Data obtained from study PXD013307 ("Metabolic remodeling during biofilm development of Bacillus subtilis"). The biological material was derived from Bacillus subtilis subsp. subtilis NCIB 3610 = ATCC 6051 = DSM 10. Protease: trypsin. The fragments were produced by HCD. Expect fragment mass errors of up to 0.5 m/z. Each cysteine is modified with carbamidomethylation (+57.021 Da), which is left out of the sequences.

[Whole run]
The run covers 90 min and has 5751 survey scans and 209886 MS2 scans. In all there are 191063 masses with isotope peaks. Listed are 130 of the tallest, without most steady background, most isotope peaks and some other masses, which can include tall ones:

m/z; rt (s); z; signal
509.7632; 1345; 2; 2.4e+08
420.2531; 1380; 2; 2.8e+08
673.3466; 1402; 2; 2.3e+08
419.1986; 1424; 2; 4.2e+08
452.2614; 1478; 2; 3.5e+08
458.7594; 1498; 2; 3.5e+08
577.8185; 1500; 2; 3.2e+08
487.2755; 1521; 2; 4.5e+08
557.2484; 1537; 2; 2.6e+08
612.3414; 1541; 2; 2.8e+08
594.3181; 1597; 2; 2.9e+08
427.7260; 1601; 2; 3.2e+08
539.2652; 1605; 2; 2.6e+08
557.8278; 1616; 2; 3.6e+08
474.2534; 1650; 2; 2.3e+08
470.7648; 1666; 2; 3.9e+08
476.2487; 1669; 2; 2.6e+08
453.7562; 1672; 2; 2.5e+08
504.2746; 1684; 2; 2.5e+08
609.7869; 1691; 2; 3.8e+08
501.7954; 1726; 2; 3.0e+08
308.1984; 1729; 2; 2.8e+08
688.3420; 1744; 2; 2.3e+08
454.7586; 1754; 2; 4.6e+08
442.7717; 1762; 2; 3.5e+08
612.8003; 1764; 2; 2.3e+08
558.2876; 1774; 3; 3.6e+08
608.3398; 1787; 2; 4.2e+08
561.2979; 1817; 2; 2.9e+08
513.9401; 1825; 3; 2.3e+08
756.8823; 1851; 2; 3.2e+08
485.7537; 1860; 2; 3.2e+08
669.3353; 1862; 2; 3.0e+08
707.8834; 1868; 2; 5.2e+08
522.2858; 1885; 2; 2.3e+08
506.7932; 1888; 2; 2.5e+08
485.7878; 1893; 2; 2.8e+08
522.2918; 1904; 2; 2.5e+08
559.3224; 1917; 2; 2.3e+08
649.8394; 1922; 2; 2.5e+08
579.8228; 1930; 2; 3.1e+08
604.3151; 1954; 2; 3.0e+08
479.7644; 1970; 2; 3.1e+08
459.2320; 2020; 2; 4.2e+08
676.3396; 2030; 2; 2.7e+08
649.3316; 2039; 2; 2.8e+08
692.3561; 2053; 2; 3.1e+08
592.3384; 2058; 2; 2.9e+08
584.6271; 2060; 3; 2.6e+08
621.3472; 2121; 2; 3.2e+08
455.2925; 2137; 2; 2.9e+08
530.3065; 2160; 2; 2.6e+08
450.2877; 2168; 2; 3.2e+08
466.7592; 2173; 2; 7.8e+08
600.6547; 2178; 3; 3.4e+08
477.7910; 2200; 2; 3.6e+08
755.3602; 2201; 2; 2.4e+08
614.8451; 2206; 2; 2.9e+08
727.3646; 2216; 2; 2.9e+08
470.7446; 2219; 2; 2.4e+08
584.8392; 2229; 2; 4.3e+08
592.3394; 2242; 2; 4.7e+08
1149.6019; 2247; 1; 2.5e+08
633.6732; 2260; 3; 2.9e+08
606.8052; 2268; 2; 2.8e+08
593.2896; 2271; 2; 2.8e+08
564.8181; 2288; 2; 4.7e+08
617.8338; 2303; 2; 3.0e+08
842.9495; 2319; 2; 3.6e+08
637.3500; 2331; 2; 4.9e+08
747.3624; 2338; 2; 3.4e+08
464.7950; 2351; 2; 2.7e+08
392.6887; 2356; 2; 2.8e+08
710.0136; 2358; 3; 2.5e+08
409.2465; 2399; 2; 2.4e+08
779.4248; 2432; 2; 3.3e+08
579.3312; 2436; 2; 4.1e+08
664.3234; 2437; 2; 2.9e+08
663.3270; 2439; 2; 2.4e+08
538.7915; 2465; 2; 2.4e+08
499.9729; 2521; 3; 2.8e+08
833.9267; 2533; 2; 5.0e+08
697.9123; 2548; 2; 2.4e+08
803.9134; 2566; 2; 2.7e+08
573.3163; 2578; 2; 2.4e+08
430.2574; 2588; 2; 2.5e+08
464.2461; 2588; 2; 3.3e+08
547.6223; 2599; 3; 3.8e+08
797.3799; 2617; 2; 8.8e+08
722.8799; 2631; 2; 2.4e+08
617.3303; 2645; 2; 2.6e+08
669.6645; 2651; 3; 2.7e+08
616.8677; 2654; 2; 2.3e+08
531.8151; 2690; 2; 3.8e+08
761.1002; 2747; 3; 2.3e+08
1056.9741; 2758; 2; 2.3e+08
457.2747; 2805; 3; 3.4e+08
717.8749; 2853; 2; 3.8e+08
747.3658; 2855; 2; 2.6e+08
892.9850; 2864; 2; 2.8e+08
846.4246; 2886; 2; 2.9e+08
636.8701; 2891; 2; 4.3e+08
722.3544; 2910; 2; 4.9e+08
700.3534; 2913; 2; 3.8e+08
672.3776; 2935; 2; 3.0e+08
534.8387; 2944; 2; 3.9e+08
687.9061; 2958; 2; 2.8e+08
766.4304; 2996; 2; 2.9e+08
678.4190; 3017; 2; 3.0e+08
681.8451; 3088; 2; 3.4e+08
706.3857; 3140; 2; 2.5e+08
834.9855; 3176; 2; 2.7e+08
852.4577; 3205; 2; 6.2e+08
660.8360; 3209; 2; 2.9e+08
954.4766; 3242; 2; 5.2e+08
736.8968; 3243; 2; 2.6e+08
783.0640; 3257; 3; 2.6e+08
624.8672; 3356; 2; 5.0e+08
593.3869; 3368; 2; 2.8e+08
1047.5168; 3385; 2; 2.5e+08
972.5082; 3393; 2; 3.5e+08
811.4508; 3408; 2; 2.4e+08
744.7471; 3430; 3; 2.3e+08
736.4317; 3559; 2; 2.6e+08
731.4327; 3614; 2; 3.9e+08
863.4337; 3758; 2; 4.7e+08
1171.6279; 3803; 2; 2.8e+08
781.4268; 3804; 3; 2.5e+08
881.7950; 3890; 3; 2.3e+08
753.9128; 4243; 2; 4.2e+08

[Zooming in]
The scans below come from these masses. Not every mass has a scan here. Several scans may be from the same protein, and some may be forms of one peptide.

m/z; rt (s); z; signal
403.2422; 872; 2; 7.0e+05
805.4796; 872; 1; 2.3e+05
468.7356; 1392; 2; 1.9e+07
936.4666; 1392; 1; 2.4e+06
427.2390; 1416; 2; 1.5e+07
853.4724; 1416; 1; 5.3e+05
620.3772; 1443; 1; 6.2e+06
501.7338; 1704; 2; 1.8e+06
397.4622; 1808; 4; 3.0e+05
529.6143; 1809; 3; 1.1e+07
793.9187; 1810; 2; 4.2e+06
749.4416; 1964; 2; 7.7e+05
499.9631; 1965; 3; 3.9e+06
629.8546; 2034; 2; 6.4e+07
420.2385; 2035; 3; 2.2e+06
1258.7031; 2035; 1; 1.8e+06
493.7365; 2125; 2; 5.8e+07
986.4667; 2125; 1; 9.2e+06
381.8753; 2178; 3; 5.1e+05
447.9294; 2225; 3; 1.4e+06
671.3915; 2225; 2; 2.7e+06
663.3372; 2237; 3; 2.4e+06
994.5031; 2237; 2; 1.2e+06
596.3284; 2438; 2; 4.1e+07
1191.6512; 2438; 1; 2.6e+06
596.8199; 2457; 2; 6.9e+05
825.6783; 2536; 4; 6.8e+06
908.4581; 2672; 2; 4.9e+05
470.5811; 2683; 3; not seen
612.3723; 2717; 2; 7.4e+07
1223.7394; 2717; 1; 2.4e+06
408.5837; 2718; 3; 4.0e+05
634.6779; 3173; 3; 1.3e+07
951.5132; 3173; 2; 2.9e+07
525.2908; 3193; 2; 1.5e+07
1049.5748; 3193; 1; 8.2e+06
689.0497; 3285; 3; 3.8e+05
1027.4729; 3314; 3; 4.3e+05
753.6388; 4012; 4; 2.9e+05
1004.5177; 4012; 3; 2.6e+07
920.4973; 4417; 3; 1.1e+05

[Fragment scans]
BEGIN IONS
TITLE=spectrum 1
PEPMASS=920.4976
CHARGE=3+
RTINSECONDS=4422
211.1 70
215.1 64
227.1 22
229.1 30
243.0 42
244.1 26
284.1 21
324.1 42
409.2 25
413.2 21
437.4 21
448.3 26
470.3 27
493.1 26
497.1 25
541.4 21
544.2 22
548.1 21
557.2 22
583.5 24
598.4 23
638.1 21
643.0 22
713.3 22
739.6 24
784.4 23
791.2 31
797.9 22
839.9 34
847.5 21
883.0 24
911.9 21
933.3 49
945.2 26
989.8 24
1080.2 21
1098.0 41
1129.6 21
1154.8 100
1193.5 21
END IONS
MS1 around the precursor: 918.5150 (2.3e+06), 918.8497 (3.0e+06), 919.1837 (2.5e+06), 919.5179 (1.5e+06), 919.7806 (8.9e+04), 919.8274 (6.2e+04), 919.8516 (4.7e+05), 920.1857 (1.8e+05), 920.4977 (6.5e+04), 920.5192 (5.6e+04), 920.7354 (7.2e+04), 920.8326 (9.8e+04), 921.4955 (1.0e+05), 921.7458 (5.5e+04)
Identified fragments: 1193.5 y10; 883.0 y16++; 933.3 y17++; 989.8 y18++; 1098.0 y20++; 839.9 y23+++; 243.0 b2; 227.1 b4++; 448.3 b8++; 784.4 b15++; 215.1 a2
Peptide: EIPIISELTGLGDEVTFTEIKDLAR
Match probability: 0.90
Protein: ATP synthase gamma chain (atpG, P37810)

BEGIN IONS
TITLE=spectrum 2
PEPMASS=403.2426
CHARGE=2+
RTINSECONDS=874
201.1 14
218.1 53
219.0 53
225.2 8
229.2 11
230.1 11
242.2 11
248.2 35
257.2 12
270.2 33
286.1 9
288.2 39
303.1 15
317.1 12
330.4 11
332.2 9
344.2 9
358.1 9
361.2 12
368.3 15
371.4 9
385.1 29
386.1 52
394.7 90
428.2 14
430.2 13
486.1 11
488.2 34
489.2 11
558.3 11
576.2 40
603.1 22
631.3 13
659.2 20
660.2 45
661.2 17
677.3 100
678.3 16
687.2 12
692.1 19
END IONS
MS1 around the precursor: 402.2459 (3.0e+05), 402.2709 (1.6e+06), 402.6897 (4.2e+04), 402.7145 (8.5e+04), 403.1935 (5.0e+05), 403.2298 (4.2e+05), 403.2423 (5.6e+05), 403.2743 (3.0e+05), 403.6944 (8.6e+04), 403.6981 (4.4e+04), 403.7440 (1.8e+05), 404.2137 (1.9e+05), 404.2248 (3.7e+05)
Identified fragments: 248.2 y2; 361.2 y3; 576.2 y5; 677.3 y6; 230.1 b2; 317.1 b3; 558.3 b5; 659.2 b6; 344.2 y3-NH3; 428.2 b4-NH3; 678.3 y6 isotope
Peptide: KTSQITK
Match probability: 0.99
Protein: ATP synthase gamma chain (atpG, P37810)

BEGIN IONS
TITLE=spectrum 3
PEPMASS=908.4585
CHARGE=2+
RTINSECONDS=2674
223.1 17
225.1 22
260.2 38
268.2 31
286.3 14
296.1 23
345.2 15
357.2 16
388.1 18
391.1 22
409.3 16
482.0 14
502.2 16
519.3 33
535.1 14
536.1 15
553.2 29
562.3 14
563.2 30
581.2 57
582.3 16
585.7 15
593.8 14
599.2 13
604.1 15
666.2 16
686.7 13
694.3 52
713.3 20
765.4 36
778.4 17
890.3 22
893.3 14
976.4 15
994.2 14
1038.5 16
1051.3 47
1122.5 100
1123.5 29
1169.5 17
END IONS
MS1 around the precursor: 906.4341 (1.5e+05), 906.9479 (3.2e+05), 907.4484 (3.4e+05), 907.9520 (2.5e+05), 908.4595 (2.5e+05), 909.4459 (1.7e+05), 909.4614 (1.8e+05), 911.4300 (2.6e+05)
Identified fragments: 260.2 y2; 391.1 y3; 519.3 y4; 778.4 y6; 893.3 y7; 1051.3 y9; 1122.5 y10; 357.2 b4; 581.2 b6; 694.3 b7; 765.4 b8; 1038.5 b11; 1169.5 b12; 713.3 b14++; 502.2 y4-NH3; 976.4 y8-H2O; 268.2 b3-H2O; 563.2 b6-H2O; 582.3 b6 isotope; 1123.5 y10 isotope
Peptide: VSVASHIAGTDMQQMIK
Match probability: 0.99
Protein: 4-hydroxy-tetrahydrodipicolinate synthase (dapA, Q04796)

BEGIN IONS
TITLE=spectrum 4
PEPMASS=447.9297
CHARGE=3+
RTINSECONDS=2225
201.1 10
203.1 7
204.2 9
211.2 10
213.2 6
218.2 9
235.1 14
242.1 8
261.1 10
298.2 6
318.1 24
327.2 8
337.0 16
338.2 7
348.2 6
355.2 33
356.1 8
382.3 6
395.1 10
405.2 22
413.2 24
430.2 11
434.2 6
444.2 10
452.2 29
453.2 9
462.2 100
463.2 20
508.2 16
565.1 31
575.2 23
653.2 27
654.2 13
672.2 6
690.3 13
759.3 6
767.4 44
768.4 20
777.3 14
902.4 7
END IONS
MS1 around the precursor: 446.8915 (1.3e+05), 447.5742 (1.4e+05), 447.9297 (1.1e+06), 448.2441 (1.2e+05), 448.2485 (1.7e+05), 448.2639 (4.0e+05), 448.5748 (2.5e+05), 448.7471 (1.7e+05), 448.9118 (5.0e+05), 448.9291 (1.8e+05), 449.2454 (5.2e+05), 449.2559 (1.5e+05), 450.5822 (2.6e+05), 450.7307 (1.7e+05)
Identified fragments: 204.2 y2; 261.1 y3; 318.1 y4; 405.2 y5; 203.1 y5++; 462.2 y6; 575.2 y7; 690.3 y8; 777.3 y9; 242.1 b2; 355.2 b3; 452.2 b4; 767.4 b7; 444.2 y6-H2O; 672.2 y8-H2O; 759.3 y9-H2O; 434.2 b4-H2O; 327.2 a3; 356.1 b3 isotope; 453.2 b4 isotope; 463.2 y6 isotope; 768.4 b7 isotope
Peptide: KLLPLSDLGSGGGK
Match probability: 0.99
Protein: ATP synthase gamma chain (atpG, P37810)

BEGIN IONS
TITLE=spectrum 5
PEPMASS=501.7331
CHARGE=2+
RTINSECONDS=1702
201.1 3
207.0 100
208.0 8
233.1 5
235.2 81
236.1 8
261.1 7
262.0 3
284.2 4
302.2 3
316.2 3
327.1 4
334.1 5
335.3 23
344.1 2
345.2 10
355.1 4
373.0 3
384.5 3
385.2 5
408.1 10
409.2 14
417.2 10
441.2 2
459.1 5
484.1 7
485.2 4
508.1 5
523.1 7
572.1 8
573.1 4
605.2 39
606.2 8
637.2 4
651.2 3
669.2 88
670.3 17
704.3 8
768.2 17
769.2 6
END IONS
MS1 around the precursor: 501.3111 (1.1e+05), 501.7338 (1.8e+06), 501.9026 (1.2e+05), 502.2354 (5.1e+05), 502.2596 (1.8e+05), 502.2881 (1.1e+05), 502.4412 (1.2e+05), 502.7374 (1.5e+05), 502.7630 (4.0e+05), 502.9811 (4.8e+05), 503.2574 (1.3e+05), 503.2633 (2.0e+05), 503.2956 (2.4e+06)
Identified fragments: 409.2 y3; 572.1 y4; 669.2 y5; 335.3 y5++; 768.2 y6; 235.2 b2; 334.1 b3; 651.2 y5-H2O; 316.2 b3-H2O; 207.0 a2; 573.1 y4 isotope; 670.3 y5 isotope; 769.2 y6 isotope
Peptide: SFVPYM[Oxidation]DK
Match probability: 0.99
Protein: ATP synthase gamma chain (atpG, P37810)

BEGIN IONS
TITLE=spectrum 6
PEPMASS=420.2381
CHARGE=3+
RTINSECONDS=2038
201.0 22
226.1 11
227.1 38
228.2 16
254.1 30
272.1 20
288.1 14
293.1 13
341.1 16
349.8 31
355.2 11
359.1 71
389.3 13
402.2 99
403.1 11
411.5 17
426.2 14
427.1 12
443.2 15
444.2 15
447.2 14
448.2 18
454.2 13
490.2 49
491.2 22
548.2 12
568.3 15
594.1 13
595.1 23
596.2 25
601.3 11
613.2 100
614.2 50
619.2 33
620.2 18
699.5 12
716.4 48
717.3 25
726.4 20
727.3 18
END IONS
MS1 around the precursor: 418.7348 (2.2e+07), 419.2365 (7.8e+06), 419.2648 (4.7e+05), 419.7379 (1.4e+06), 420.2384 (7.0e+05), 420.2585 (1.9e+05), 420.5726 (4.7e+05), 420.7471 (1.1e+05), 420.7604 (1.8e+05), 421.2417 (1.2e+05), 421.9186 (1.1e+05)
Identified fragments: 288.1 y2; 389.3 y3; 490.2 y4; 619.2 y5; 716.4 y6; 201.0 b2; 359.1 b4; 601.3 y5-H2O; 254.1 b3-H2O; 341.1 b4-H2O; 454.2 b5-H2O; 272.1 b3 or b6++; 717.3 y6 isotope
Peptide: TVASLAPETTIR
Match probability: 0.99
Protein: 4-hydroxy-tetrahydrodipicolinate synthase (dapA, Q04796)

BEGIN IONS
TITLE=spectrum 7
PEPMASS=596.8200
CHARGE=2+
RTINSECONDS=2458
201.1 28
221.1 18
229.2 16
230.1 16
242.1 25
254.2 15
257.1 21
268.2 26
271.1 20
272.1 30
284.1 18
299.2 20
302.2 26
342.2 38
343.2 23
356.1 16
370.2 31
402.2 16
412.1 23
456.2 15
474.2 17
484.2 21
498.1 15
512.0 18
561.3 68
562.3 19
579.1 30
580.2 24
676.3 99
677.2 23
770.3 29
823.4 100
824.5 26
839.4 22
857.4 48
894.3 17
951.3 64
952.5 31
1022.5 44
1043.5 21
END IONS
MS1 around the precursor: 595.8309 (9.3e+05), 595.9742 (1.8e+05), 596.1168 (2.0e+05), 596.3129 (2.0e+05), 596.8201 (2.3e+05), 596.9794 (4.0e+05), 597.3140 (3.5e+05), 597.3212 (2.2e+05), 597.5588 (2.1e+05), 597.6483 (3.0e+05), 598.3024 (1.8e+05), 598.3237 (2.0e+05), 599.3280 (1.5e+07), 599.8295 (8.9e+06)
Identified fragments: 474.2 y4; 561.3 y5; 676.3 y6; 823.4 y7; 412.1 y7++; 894.3 y8; 951.3 y9; 1022.5 y10; 512.0 y10++; 242.1 b3; 299.2 b4; 370.2 b5; 456.2 y4-H2O; 342.2 a5; 271.1 a4 or y2-NH3; 562.3 y5 isotope; 677.2 y6 isotope; 824.5 y7 isotope; 952.5 y9 isotope
Peptide: GLAGAFN[Deamidated]SSVLR
Match probability: 0.98
Protein: ATP synthase gamma chain (atpG, P37810)

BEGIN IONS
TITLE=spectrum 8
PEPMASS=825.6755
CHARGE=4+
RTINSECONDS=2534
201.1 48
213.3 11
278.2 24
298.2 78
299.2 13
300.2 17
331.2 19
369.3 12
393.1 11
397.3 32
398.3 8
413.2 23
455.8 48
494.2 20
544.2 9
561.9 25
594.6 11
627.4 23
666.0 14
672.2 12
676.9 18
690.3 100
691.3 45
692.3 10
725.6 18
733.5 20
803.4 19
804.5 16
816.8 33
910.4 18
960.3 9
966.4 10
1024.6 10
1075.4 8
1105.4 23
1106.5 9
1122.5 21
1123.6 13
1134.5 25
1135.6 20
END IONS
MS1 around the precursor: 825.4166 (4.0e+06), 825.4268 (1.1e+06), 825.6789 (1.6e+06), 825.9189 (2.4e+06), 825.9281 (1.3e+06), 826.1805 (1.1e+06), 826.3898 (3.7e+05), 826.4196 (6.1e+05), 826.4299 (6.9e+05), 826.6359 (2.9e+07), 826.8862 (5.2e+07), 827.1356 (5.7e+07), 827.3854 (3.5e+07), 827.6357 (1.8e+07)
Identified fragments: no assignments
Peptide: unassigned

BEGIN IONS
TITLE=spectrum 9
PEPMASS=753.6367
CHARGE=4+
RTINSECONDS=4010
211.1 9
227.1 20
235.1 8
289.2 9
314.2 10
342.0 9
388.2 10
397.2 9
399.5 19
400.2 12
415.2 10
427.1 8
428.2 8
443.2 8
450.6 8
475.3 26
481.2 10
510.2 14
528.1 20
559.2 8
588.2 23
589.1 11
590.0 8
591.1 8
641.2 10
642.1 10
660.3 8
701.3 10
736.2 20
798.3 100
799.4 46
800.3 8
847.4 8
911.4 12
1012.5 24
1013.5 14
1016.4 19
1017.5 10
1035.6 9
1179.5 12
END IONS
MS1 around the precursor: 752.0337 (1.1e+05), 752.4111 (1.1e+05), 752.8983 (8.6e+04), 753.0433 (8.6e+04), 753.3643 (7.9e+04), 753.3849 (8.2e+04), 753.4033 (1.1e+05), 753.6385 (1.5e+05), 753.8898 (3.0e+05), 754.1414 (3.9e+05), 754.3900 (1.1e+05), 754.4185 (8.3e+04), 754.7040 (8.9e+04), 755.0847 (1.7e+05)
Identified fragments: 289.2 y3; 388.2 y4; 475.3 y5; 588.2 y6; 701.3 y7; 798.3 y8; 911.4 y9; 1012.5 y10; 227.1 b2; 427.1 b4; 528.1 b5; 1016.4 b9; 1179.5 b10; 510.2 b5-H2O; 736.2 b7-H2O; 589.1 y6 isotope; 799.4 y8 isotope; 1013.5 y10 isotope; 1017.5 b9 isotope
Peptide: IIAETPEDFYVYSGDDALTLPILSVGGR
Match probability: 0.90
Protein: 4-hydroxy-tetrahydrodipicolinate synthase (dapA, Q04796)

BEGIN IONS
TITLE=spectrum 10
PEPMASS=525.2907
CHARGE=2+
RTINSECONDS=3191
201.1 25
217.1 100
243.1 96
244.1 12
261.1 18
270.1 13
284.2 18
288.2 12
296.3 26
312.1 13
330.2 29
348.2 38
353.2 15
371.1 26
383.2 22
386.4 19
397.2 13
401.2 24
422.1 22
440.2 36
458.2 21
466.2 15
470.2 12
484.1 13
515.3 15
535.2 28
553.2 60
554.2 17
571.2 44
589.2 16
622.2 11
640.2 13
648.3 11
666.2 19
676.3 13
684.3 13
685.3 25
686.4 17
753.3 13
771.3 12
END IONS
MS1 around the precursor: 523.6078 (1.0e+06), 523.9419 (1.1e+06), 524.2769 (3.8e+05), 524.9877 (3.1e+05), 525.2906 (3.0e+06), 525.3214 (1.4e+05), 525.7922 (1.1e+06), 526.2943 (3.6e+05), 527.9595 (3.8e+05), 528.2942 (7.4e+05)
Identified fragments: 261.1 y2; 348.2 y3; 201.1 b2; 401.2 b4; 589.2 b6; 243.1 y2-H2O; 330.2 y3-H2O; 383.2 b4-H2O; 470.2 b5-H2O; 684.3 b7-H2O; 771.3 b8-H2O
Peptide: LSLSSTISEL
Match probability: 0.99
Protein: 4-hydroxy-tetrahydrodipicolinate synthase (dapA, Q04796)

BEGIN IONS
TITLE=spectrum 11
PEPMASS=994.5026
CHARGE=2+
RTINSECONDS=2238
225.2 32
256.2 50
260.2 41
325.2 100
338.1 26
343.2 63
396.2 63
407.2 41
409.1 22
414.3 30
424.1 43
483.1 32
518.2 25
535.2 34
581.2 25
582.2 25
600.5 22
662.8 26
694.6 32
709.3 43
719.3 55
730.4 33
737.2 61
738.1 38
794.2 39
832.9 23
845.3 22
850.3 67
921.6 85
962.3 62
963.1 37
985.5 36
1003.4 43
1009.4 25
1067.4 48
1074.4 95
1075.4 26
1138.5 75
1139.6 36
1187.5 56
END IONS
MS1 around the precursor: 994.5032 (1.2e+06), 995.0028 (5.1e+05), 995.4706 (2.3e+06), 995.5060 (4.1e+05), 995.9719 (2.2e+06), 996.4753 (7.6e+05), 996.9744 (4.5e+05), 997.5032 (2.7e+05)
Identified fragments: 260.2 y2; 407.2 y3; 535.2 y4; 794.2 y6; 1067.4 y9; 1138.5 y10; 256.2 b3; 343.2 b4; 600.5 b7; 737.2 b8; 850.3 b9; 921.6 b10; 518.2 y4-NH3; 325.2 b4-H2O; 719.3 b8-H2O; 414.3 a5; 985.5 prec-H2O++; 738.1 b8 isotope; 1139.6 y10 isotope
Peptide: GVVSVASHIAGTDMQQM[Oxidation]IK
Match probability: 0.98
Protein: 4-hydroxy-tetrahydrodipicolinate synthase (dapA, Q04796)

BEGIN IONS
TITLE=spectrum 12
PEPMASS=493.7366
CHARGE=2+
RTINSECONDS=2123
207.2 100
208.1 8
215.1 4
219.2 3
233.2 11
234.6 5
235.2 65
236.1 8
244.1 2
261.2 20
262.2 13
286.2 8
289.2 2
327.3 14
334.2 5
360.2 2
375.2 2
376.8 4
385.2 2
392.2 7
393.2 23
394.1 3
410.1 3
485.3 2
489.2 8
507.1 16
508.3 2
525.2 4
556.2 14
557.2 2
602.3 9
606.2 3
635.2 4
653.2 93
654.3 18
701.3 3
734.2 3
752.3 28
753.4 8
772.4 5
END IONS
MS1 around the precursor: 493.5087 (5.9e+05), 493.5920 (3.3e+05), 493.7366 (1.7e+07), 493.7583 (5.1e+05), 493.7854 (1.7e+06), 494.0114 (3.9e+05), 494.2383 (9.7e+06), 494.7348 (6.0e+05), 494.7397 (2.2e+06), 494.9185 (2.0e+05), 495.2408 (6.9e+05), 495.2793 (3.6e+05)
Relative to scan 5, this peptide measures about 15.99 Da lighter. The peaks in common include that scan's b2 and b3. Moved by the same mass, divided by the ion's charge: that scan's y3 to 393.2, y4 to 556.2, y5 to 653.2, y5++ to 327.3, y6 to 752.3.
Identified fragments: 393.2 y3; 556.2 y4; 653.2 y5; 327.3 y5++; 752.3 y6; 376.8 y6++; 235.2 b2; 334.2 b3; 244.1 y2-H2O; 375.2 y3-H2O; 635.2 y5-H2O; 207.2 a2; 394.1 y3 isotope; 557.2 y4 isotope; 654.3 y5 isotope; 753.4 y6 isotope
Peptide: SFVPYMDK
Match probability: 0.99
Protein: ATP synthase gamma chain (atpG, P37810)

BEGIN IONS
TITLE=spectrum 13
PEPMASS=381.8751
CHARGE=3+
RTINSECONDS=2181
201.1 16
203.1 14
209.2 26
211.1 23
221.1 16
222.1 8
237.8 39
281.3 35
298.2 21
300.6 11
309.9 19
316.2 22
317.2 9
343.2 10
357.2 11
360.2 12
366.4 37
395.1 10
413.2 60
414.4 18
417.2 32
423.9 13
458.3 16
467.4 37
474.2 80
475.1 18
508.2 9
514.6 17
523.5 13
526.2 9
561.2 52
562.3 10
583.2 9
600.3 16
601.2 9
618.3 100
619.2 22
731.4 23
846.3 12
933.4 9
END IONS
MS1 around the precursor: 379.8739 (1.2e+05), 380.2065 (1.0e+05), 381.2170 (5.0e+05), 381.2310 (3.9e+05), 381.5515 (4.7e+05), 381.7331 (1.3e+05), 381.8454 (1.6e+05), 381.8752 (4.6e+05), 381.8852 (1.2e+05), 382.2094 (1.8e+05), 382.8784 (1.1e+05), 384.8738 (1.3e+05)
Identified fragments: 360.2 y3; 417.2 y4; 209.2 y4++; 474.2 y5; 237.8 y5++; 561.2 y6; 281.3 y6++; 618.3 y7; 309.9 y7++; 731.4 y8; 366.4 y8++; 846.3 y9; 423.9 y9++; 933.4 y10; 467.4 y10++; 211.1 b2; 298.2 b3; 413.2 b4; 526.2 b5; 583.2 b6; 343.2 y3-NH3; 600.3 y7-H2O; 300.6 y7-H2O++; 357.2 y8-H2O++; 458.3 y10-H2O++; 395.1 b4-H2O; 508.2 b5-H2O; 475.1 y5 isotope; 562.3 y6 isotope; 619.2 y7 isotope
Peptide: PLSDLGSGGGKR
Match probability: 0.99
Protein: ATP synthase gamma chain (atpG, P37810)

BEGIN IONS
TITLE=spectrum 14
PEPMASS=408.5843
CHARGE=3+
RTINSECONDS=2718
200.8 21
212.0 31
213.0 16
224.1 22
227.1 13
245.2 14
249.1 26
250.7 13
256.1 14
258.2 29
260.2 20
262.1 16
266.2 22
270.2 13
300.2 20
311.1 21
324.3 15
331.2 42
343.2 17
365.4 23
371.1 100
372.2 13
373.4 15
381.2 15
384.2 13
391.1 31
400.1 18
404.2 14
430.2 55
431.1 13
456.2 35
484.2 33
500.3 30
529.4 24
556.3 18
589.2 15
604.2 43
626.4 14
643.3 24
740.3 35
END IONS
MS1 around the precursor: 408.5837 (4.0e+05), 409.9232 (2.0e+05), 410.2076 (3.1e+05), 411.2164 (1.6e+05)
Identified fragments: 260.2 y2; 331.2 y3; 430.2 y4; 529.4 y5; 643.3 y6; 740.3 y7; 556.3 y11++; 256.1 b3; 484.2 b5; 371.1 b4 or y7++; 431.1 y4 isotope
Peptide: LAADIPNVVAIK
Match probability: 0.99
Protein: 4-hydroxy-tetrahydrodipicolinate synthase (dapA, Q04796)

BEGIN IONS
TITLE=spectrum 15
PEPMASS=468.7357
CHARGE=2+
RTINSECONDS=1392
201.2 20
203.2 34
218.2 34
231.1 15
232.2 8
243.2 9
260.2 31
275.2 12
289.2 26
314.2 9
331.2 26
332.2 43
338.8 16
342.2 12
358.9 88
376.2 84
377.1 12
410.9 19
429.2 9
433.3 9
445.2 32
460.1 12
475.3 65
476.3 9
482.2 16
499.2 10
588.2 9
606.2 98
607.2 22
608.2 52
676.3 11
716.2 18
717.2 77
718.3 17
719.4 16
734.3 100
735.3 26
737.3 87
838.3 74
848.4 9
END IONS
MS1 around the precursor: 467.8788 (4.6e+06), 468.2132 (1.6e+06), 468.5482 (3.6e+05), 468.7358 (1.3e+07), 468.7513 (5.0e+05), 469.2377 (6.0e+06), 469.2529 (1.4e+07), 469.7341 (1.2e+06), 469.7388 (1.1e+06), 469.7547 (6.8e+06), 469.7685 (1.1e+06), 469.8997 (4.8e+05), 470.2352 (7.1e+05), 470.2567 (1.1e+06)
Identified fragments: 218.2 y2; 289.2 y3; 376.2 y4; 475.3 y5; 606.2 y6; 734.3 y7; 433.3 y8++; 203.2 b2; 331.2 b3; 201.2 y2-NH3; 588.2 y6-H2O; 848.4 y8-NH3; 314.2 b3-NH3; 377.1 y4 isotope; 476.3 y5 isotope; 607.2 y6 isotope; 735.3 y7 isotope
Peptide: AMQMVSAAK
Match probability: 0.99
Protein: ATP synthase gamma chain (atpG, P37810)

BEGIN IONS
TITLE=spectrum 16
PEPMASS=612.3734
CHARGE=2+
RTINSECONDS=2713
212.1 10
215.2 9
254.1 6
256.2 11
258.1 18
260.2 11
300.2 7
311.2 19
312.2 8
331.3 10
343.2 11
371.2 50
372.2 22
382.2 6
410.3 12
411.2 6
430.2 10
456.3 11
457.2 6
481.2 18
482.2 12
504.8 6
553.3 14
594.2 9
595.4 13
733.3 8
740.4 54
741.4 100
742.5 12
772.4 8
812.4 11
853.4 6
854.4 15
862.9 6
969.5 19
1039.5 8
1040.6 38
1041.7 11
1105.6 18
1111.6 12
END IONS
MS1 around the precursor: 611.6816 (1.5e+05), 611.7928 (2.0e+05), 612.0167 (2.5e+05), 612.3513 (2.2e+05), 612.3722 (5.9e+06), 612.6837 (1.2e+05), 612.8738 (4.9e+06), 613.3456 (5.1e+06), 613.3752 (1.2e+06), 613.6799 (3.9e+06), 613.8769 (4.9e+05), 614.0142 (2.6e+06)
The same neutral mass as scan 14, at another charge and at about the same time. Shared peaks include that scan's b3, y2, y3, y4 and y7.
Identified fragments: 260.2 y2; 331.3 y3; 430.2 y4; 740.4 y7; 1039.5 y10; 256.2 b3; 371.2 b4; 343.2 a4; 456.3 a5; 553.3 a6
Peptide: LAADIPNVVAIK
Match probability: 0.99
Protein: 4-hydroxy-tetrahydrodipicolinate synthase (dapA, Q04796)

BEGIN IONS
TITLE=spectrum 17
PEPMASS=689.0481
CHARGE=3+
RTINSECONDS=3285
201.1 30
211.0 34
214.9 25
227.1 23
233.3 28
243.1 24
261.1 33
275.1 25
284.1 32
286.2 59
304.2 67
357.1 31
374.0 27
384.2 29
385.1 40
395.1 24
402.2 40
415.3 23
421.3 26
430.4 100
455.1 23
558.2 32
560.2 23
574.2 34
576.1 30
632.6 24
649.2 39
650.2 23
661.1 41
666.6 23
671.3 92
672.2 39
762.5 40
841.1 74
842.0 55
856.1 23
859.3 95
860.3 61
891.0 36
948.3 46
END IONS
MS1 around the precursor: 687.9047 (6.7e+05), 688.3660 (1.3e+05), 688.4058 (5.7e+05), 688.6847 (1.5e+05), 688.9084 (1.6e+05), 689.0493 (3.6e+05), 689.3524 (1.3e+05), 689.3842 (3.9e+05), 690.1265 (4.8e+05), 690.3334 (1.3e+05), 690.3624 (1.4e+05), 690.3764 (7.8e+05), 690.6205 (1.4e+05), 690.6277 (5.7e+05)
Identified fragments: 304.2 y2; 649.2 y5; 762.5 y6; 859.3 y7; 430.4 y7++; 841.1 y15++; 948.3 y17++; 286.2 b3; 385.1 b4; 632.6 y17+++ or y11-H2O++; 860.3 y7 isotope
Peptide: GLDVGSVRLPLVPLTEDER
Match probability: 0.90
Protein: 4-hydroxy-tetrahydrodipicolinate synthase (dapA, Q04796)

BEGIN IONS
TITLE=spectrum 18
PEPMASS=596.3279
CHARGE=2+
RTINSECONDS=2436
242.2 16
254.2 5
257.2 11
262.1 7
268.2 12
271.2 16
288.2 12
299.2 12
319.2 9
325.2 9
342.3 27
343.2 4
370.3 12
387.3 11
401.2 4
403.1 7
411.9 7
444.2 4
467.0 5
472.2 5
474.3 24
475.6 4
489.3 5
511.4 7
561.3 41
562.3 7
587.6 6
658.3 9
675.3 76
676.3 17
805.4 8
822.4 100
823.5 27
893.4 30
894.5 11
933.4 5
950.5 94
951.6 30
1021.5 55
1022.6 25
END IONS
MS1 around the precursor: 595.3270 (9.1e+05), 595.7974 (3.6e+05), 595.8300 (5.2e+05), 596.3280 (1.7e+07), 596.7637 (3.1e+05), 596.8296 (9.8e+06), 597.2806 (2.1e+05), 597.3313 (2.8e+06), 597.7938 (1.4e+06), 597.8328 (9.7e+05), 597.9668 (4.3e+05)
Compared with scan 7, the neutral mass is about 0.98 Da lighter. Recurring here: that scan's b3, b4, y4, y5 and y7++.
Identified fragments: 288.2 y2; 387.3 y3; 474.3 y4; 561.3 y5; 675.3 y6; 822.4 y7; 411.9 y7++; 893.4 y8; 950.5 y9; 1021.5 y10; 511.4 y10++; 242.2 b3; 299.2 b4; 805.4 b9; 658.3 y6-NH3; 933.4 y9-NH3; 342.3 a5; 489.3 a6; 271.2 a4 or y2-NH3; 370.3 b5 or y3-NH3; 562.3 y5 isotope; 676.3 y6 isotope; 823.5 y7 isotope; 894.5 y8 isotope; 951.6 y9 isotope; 1022.6 y10 isotope
Peptide: GLAGAFNSSVLR
Match probability: 0.99
Protein: ATP synthase gamma chain (atpG, P37810)

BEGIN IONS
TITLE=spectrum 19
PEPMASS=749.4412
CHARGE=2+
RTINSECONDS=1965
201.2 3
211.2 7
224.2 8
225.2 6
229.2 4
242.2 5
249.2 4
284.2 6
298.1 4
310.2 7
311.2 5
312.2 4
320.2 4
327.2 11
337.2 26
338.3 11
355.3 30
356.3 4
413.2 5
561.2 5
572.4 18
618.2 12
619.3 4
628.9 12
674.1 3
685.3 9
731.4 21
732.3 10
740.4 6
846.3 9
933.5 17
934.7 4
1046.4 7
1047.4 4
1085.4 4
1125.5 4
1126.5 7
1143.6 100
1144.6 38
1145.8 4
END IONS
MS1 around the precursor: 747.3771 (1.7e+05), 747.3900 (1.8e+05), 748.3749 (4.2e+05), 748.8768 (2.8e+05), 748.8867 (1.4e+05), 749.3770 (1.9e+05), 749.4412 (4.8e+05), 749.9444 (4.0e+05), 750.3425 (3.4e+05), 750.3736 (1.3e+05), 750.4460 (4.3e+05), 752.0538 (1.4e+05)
Compared with scan 4, this peptide measures about 156.10 Da heavier. The peaks in common include scan 4's b2 and b3. Shifted by that mass: scan 4's y5 to 561.2 (y6 here), y6 to 618.2 (y7 here), y7 to 731.4 (y8 here), y8 to 846.3 (y9 here), y9 to 933.5 (y10 here).
Identified fragments: 561.2 y6; 618.2 y7; 731.4 y8; 846.3 y9; 933.5 y10; 1046.4 y11; 1143.6 y12; 572.4 y12++; 628.9 y13++; 685.3 y14++; 242.2 b2; 355.3 b3; 1125.5 y12-H2O; 1126.5 y12-NH3; 224.2 b2-H2O; 337.2 b3-H2O; 327.2 a3; 740.4 prec-H2O++; 356.3 b3 isotope; 619.3 y7 isotope; 732.3 y8 isotope; 934.7 y10 isotope; 1047.4 y11 isotope; 1144.6 y12 isotope
Peptide: KLLPLSDLGSGGGKR
Match probability: 0.99
Protein: ATP synthase gamma chain (atpG, P37810)

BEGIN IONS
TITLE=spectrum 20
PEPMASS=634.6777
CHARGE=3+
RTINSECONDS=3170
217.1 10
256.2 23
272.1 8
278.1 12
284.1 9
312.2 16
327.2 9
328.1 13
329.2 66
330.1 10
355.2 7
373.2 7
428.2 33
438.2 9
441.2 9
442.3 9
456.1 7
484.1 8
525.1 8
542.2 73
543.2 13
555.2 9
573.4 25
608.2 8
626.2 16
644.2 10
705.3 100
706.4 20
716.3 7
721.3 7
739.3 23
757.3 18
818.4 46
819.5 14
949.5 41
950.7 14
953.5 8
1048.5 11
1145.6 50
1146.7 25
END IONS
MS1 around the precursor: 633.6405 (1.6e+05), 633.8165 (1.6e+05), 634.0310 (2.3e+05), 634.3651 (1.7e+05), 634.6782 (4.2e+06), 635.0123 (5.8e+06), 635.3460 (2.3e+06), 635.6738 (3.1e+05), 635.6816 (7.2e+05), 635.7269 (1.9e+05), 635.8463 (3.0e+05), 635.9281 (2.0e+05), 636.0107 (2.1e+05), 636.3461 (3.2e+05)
Identified fragments: 329.2 y3; 428.2 y4; 542.2 y5; 272.1 y5++; 705.3 y6; 818.4 y7; 949.5 y8; 1048.5 y9; 1145.6 y10; 573.4 y10++; 256.2 b3; 327.2 b4; 456.1 b5; 644.2 b7; 757.3 b8; 953.5 b10; 312.2 y3-NH3; 438.2 b5-H2O; 739.3 b8-H2O; 543.2 y5 isotope; 706.4 y6 isotope; 819.5 y7 isotope; 950.7 y8 isotope; 1146.7 y10 isotope
Peptide: AIAAETSLPVMLYNVPGR
Match probability: 0.99
Protein: 4-hydroxy-tetrahydrodipicolinate synthase (dapA, Q04796)

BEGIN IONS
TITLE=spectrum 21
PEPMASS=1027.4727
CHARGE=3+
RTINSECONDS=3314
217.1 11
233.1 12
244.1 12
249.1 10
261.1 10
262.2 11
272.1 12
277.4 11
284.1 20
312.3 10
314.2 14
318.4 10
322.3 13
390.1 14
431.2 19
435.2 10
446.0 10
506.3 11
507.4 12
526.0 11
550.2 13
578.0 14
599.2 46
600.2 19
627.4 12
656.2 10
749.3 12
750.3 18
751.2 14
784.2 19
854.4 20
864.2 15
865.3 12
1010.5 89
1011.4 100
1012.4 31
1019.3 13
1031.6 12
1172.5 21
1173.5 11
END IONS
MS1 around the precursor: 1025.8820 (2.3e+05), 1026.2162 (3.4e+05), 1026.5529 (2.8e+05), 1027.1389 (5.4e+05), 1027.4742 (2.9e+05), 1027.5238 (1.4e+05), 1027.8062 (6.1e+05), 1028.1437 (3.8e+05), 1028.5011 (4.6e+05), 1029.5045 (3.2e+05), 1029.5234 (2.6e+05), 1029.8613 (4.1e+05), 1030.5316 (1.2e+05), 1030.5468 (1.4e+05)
Identified fragments: 322.3 y2; 435.2 y3; 506.3 y4; 318.4 y5++; 749.3 y6; 864.2 y7; 1011.4 y8; 854.4 y14++; 1012.4 y8 isotope
Peptide: DASEEERLVTEINTGTYCFDNEALFR selected as M+1
Match probability: 0.90
Protein: Bifunctional protein GlmU (glmU, P14192)

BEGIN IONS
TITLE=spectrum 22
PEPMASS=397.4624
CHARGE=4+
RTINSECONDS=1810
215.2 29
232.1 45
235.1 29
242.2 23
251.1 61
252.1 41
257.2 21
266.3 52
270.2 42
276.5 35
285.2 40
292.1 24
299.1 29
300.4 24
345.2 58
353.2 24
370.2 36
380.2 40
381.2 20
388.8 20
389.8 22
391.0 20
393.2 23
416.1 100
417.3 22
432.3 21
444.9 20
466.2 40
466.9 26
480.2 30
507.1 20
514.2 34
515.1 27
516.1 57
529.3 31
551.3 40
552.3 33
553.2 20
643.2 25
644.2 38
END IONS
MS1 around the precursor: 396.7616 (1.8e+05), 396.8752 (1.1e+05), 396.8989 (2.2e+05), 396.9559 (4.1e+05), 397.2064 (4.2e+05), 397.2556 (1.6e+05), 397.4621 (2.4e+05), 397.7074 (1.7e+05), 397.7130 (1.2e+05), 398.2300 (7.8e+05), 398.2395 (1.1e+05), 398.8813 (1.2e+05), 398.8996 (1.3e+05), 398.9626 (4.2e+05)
Identified fragments: 232.1 y2; 345.2 y3; 416.1 y4; 529.3 y5; 266.3 b2; 353.2 b3; 444.9 b7++; 480.2 b8++; 393.2 prec-H2O++++; 417.3 y4 isotope
Peptide: HQSKDEYAVIAIGR
Match probability: 0.99
Protein: ATP synthase gamma chain (atpG, P37810)

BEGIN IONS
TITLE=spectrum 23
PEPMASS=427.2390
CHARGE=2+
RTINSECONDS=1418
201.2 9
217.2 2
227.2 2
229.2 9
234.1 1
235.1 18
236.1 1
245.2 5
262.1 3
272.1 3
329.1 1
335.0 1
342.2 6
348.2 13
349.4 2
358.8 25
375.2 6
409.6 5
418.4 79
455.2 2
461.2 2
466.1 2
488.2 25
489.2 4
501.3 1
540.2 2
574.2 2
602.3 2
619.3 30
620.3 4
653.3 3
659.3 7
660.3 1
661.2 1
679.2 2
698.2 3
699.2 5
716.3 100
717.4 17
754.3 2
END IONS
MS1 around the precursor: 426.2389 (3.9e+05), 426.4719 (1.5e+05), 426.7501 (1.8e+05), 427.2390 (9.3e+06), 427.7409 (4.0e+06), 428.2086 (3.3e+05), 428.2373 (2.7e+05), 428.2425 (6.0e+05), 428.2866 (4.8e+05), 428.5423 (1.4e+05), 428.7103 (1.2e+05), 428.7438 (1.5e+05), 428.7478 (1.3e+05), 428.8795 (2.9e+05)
Identified fragments: 262.1 y2; 375.2 y3; 488.2 y4; 619.3 y5; 716.3 y6; 358.8 y6++; 235.1 b2; 602.3 y5-NH3; 348.2 b3-H2O; 418.4 prec-H2O++; 489.2 y4 isotope; 620.3 y5 isotope; 717.4 y6 isotope
Peptide: HPMLLSR
Match probability: 0.99
Protein: ATP synthase gamma chain (atpG, P37810)

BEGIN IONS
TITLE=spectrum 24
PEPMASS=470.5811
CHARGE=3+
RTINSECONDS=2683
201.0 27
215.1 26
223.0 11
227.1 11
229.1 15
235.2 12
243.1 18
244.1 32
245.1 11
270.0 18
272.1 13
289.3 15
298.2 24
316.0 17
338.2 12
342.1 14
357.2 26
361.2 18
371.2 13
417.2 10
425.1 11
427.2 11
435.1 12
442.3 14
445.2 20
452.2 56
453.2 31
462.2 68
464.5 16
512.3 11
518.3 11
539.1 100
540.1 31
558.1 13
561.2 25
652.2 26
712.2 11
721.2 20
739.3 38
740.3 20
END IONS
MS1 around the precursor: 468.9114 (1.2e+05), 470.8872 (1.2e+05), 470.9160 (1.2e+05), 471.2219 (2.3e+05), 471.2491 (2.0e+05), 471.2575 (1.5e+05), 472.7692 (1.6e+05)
Identified fragments: 289.3 y2; 452.2 y3; 539.1 y4; 652.2 y5; 739.3 y6; 243.1 b2; 558.1 b5; 561.2 b10++; 272.1 y2-NH3; 435.1 y3-NH3; 338.2 b3-H2O; 215.1 a2; 427.2 y7++ or b8-H2O++; 540.1 y4 isotope
Peptide: ELIDSLSLSYNR
Match probability: 0.99
Protein: ATP synthase gamma chain (atpG, P37810)

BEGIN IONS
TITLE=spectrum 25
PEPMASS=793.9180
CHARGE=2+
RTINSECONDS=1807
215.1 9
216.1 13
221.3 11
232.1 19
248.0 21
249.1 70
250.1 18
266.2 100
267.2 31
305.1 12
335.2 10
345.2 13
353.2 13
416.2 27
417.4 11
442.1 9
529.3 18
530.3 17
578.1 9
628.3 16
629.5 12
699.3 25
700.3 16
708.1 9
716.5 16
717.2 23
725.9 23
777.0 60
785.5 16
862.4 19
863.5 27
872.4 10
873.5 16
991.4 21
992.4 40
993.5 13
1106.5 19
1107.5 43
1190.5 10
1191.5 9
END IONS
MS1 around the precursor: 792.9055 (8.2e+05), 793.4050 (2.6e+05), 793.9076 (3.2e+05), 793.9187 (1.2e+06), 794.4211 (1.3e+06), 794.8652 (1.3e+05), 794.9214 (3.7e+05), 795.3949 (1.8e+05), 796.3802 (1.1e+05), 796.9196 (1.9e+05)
Same neutral mass as scan 22, at another charge and at about the same time. Recurring here: that scan's b2, b3, y2, y3, y4 and y5.
Identified fragments: 232.1 y2; 345.2 y3; 416.2 y4; 529.3 y5; 628.3 y6; 699.3 y7; 862.4 y8; 991.4 y9; 1106.5 y10; 266.2 b2; 353.2 b3; 215.1 y2-NH3; 248.0 b2-H2O; 249.1 b2-NH3; 335.2 b3-H2O; 578.1 b5-H2O
Peptide: HQSKDEYAVIAIGR
Match probability: 0.99
Protein: ATP synthase gamma chain (atpG, P37810)

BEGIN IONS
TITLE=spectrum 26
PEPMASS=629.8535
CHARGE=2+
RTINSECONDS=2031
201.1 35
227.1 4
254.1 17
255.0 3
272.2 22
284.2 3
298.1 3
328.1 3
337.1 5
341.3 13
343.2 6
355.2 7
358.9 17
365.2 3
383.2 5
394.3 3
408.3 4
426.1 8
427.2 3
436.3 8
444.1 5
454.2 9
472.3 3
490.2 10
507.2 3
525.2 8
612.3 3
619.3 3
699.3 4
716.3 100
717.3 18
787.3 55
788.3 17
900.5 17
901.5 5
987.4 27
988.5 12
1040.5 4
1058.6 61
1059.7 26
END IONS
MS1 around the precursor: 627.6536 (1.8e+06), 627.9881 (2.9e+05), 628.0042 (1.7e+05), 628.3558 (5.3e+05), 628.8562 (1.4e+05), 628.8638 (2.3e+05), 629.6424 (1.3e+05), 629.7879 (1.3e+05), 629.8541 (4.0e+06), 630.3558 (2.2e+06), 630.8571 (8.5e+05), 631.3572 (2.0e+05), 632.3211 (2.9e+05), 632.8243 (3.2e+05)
The same neutral mass as scan 6, at another charge and at about the same time. Recurring here: that scan's b2, y4, y5 and y6.
Identified fragments: 490.2 y4; 619.3 y5; 716.3 y6; 787.3 y7; 394.3 y7++; 900.5 y8; 987.4 y9; 1058.6 y10; 201.1 b2; 272.2 b3; 699.3 y6-NH3; 1040.5 y10-H2O; 254.1 b3-H2O; 341.3 b4-H2O; 454.2 b5-H2O; 525.2 b6-H2O; 444.1 a5; 612.3 a7; 358.9 y6++ or b4; 717.3 y6 isotope; 788.3 y7 isotope; 901.5 y8 isotope; 988.5 y9 isotope; 1059.7 y10 isotope
Peptide: TVASLAPETTIR
Match probability: 0.99
Protein: 4-hydroxy-tetrahydrodipicolinate synthase (dapA, Q04796)

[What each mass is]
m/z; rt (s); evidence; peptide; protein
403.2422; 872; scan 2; KTSQITK; atpG
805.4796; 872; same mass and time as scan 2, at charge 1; KTSQITK; atpG
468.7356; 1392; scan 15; AMQMVSAAK; atpG
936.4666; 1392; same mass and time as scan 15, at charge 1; AMQMVSAAK; atpG
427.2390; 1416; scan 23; HPMLLSR; atpG
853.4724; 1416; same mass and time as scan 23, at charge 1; HPMLLSR; atpG
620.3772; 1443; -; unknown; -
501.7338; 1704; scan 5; SFVPYM[Oxidation]DK; atpG
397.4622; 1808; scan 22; HQSKDEYAVIAIGR; atpG
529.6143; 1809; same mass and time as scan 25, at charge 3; HQSKDEYAVIAIGR; atpG
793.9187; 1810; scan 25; HQSKDEYAVIAIGR; atpG
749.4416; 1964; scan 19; KLLPLSDLGSGGGKR; atpG
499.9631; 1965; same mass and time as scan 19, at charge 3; KLLPLSDLGSGGGKR; atpG
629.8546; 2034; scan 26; TVASLAPETTIR; dapA
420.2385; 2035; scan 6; TVASLAPETTIR; dapA
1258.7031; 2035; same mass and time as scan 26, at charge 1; TVASLAPETTIR; dapA
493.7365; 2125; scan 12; SFVPYMDK; atpG
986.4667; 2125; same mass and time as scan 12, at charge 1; SFVPYMDK; atpG
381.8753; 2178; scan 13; PLSDLGSGGGKR; atpG
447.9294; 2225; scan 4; KLLPLSDLGSGGGK; atpG
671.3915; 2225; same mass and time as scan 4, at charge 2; KLLPLSDLGSGGGK; atpG
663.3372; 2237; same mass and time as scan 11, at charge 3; GVVSVASHIAGTDMQQM[Oxidation]IK; dapA
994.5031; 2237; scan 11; GVVSVASHIAGTDMQQM[Oxidation]IK; dapA
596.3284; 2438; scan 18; GLAGAFNSSVLR; atpG
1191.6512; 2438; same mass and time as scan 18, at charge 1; GLAGAFNSSVLR; atpG
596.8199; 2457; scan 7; GLAGAFN[Deamidated]SSVLR; atpG
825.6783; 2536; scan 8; unknown; -
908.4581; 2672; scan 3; VSVASHIAGTDMQQMIK; dapA
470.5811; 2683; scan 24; ELIDSLSLSYNR; atpG
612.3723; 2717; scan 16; LAADIPNVVAIK; dapA
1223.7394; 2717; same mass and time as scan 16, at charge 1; LAADIPNVVAIK; dapA
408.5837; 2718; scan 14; LAADIPNVVAIK; dapA
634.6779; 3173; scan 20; AIAAETSLPVMLYNVPGR; dapA
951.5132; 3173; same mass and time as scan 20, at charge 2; AIAAETSLPVMLYNVPGR; dapA
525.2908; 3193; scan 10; LSLSSTISEL; dapA
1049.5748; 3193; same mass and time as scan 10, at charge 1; LSLSSTISEL; dapA
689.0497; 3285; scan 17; GLDVGSVRLPLVPLTEDER; dapA
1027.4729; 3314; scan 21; DASEEERLVTEINTGTYCFDNEALFR selected as M+1; glmU
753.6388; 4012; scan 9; IIAETPEDFYVYSGDDALTLPILSVGGR; dapA
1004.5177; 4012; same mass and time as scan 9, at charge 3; IIAETPEDFYVYSGDDALTLPILSVGGR; dapA
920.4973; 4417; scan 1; EIPIISELTGLGDEVTFTEIKDLAR; atpG

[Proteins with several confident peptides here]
- Scans 1, 2, 4, 5, 7, 12, 13, 15, 18, 19, 22, 23, 24 and 25: 11 peptides of ATP synthase gamma chain (atpG, P37810). These scans cover residues 16-31, 41-48, 65-71, 86-97, 107-120, 130-154, 187-201 and 255-266 of its 287 residues.
- Scans 3, 6, 9, 10, 11, 14, 16, 17, 20 and 26: 8 peptides of 4-hydroxy-tetrahydrodipicolinate synthase (dapA, Q04796). These scans cover residues 122-163, 175-221 and 262-290 of its 290 residues.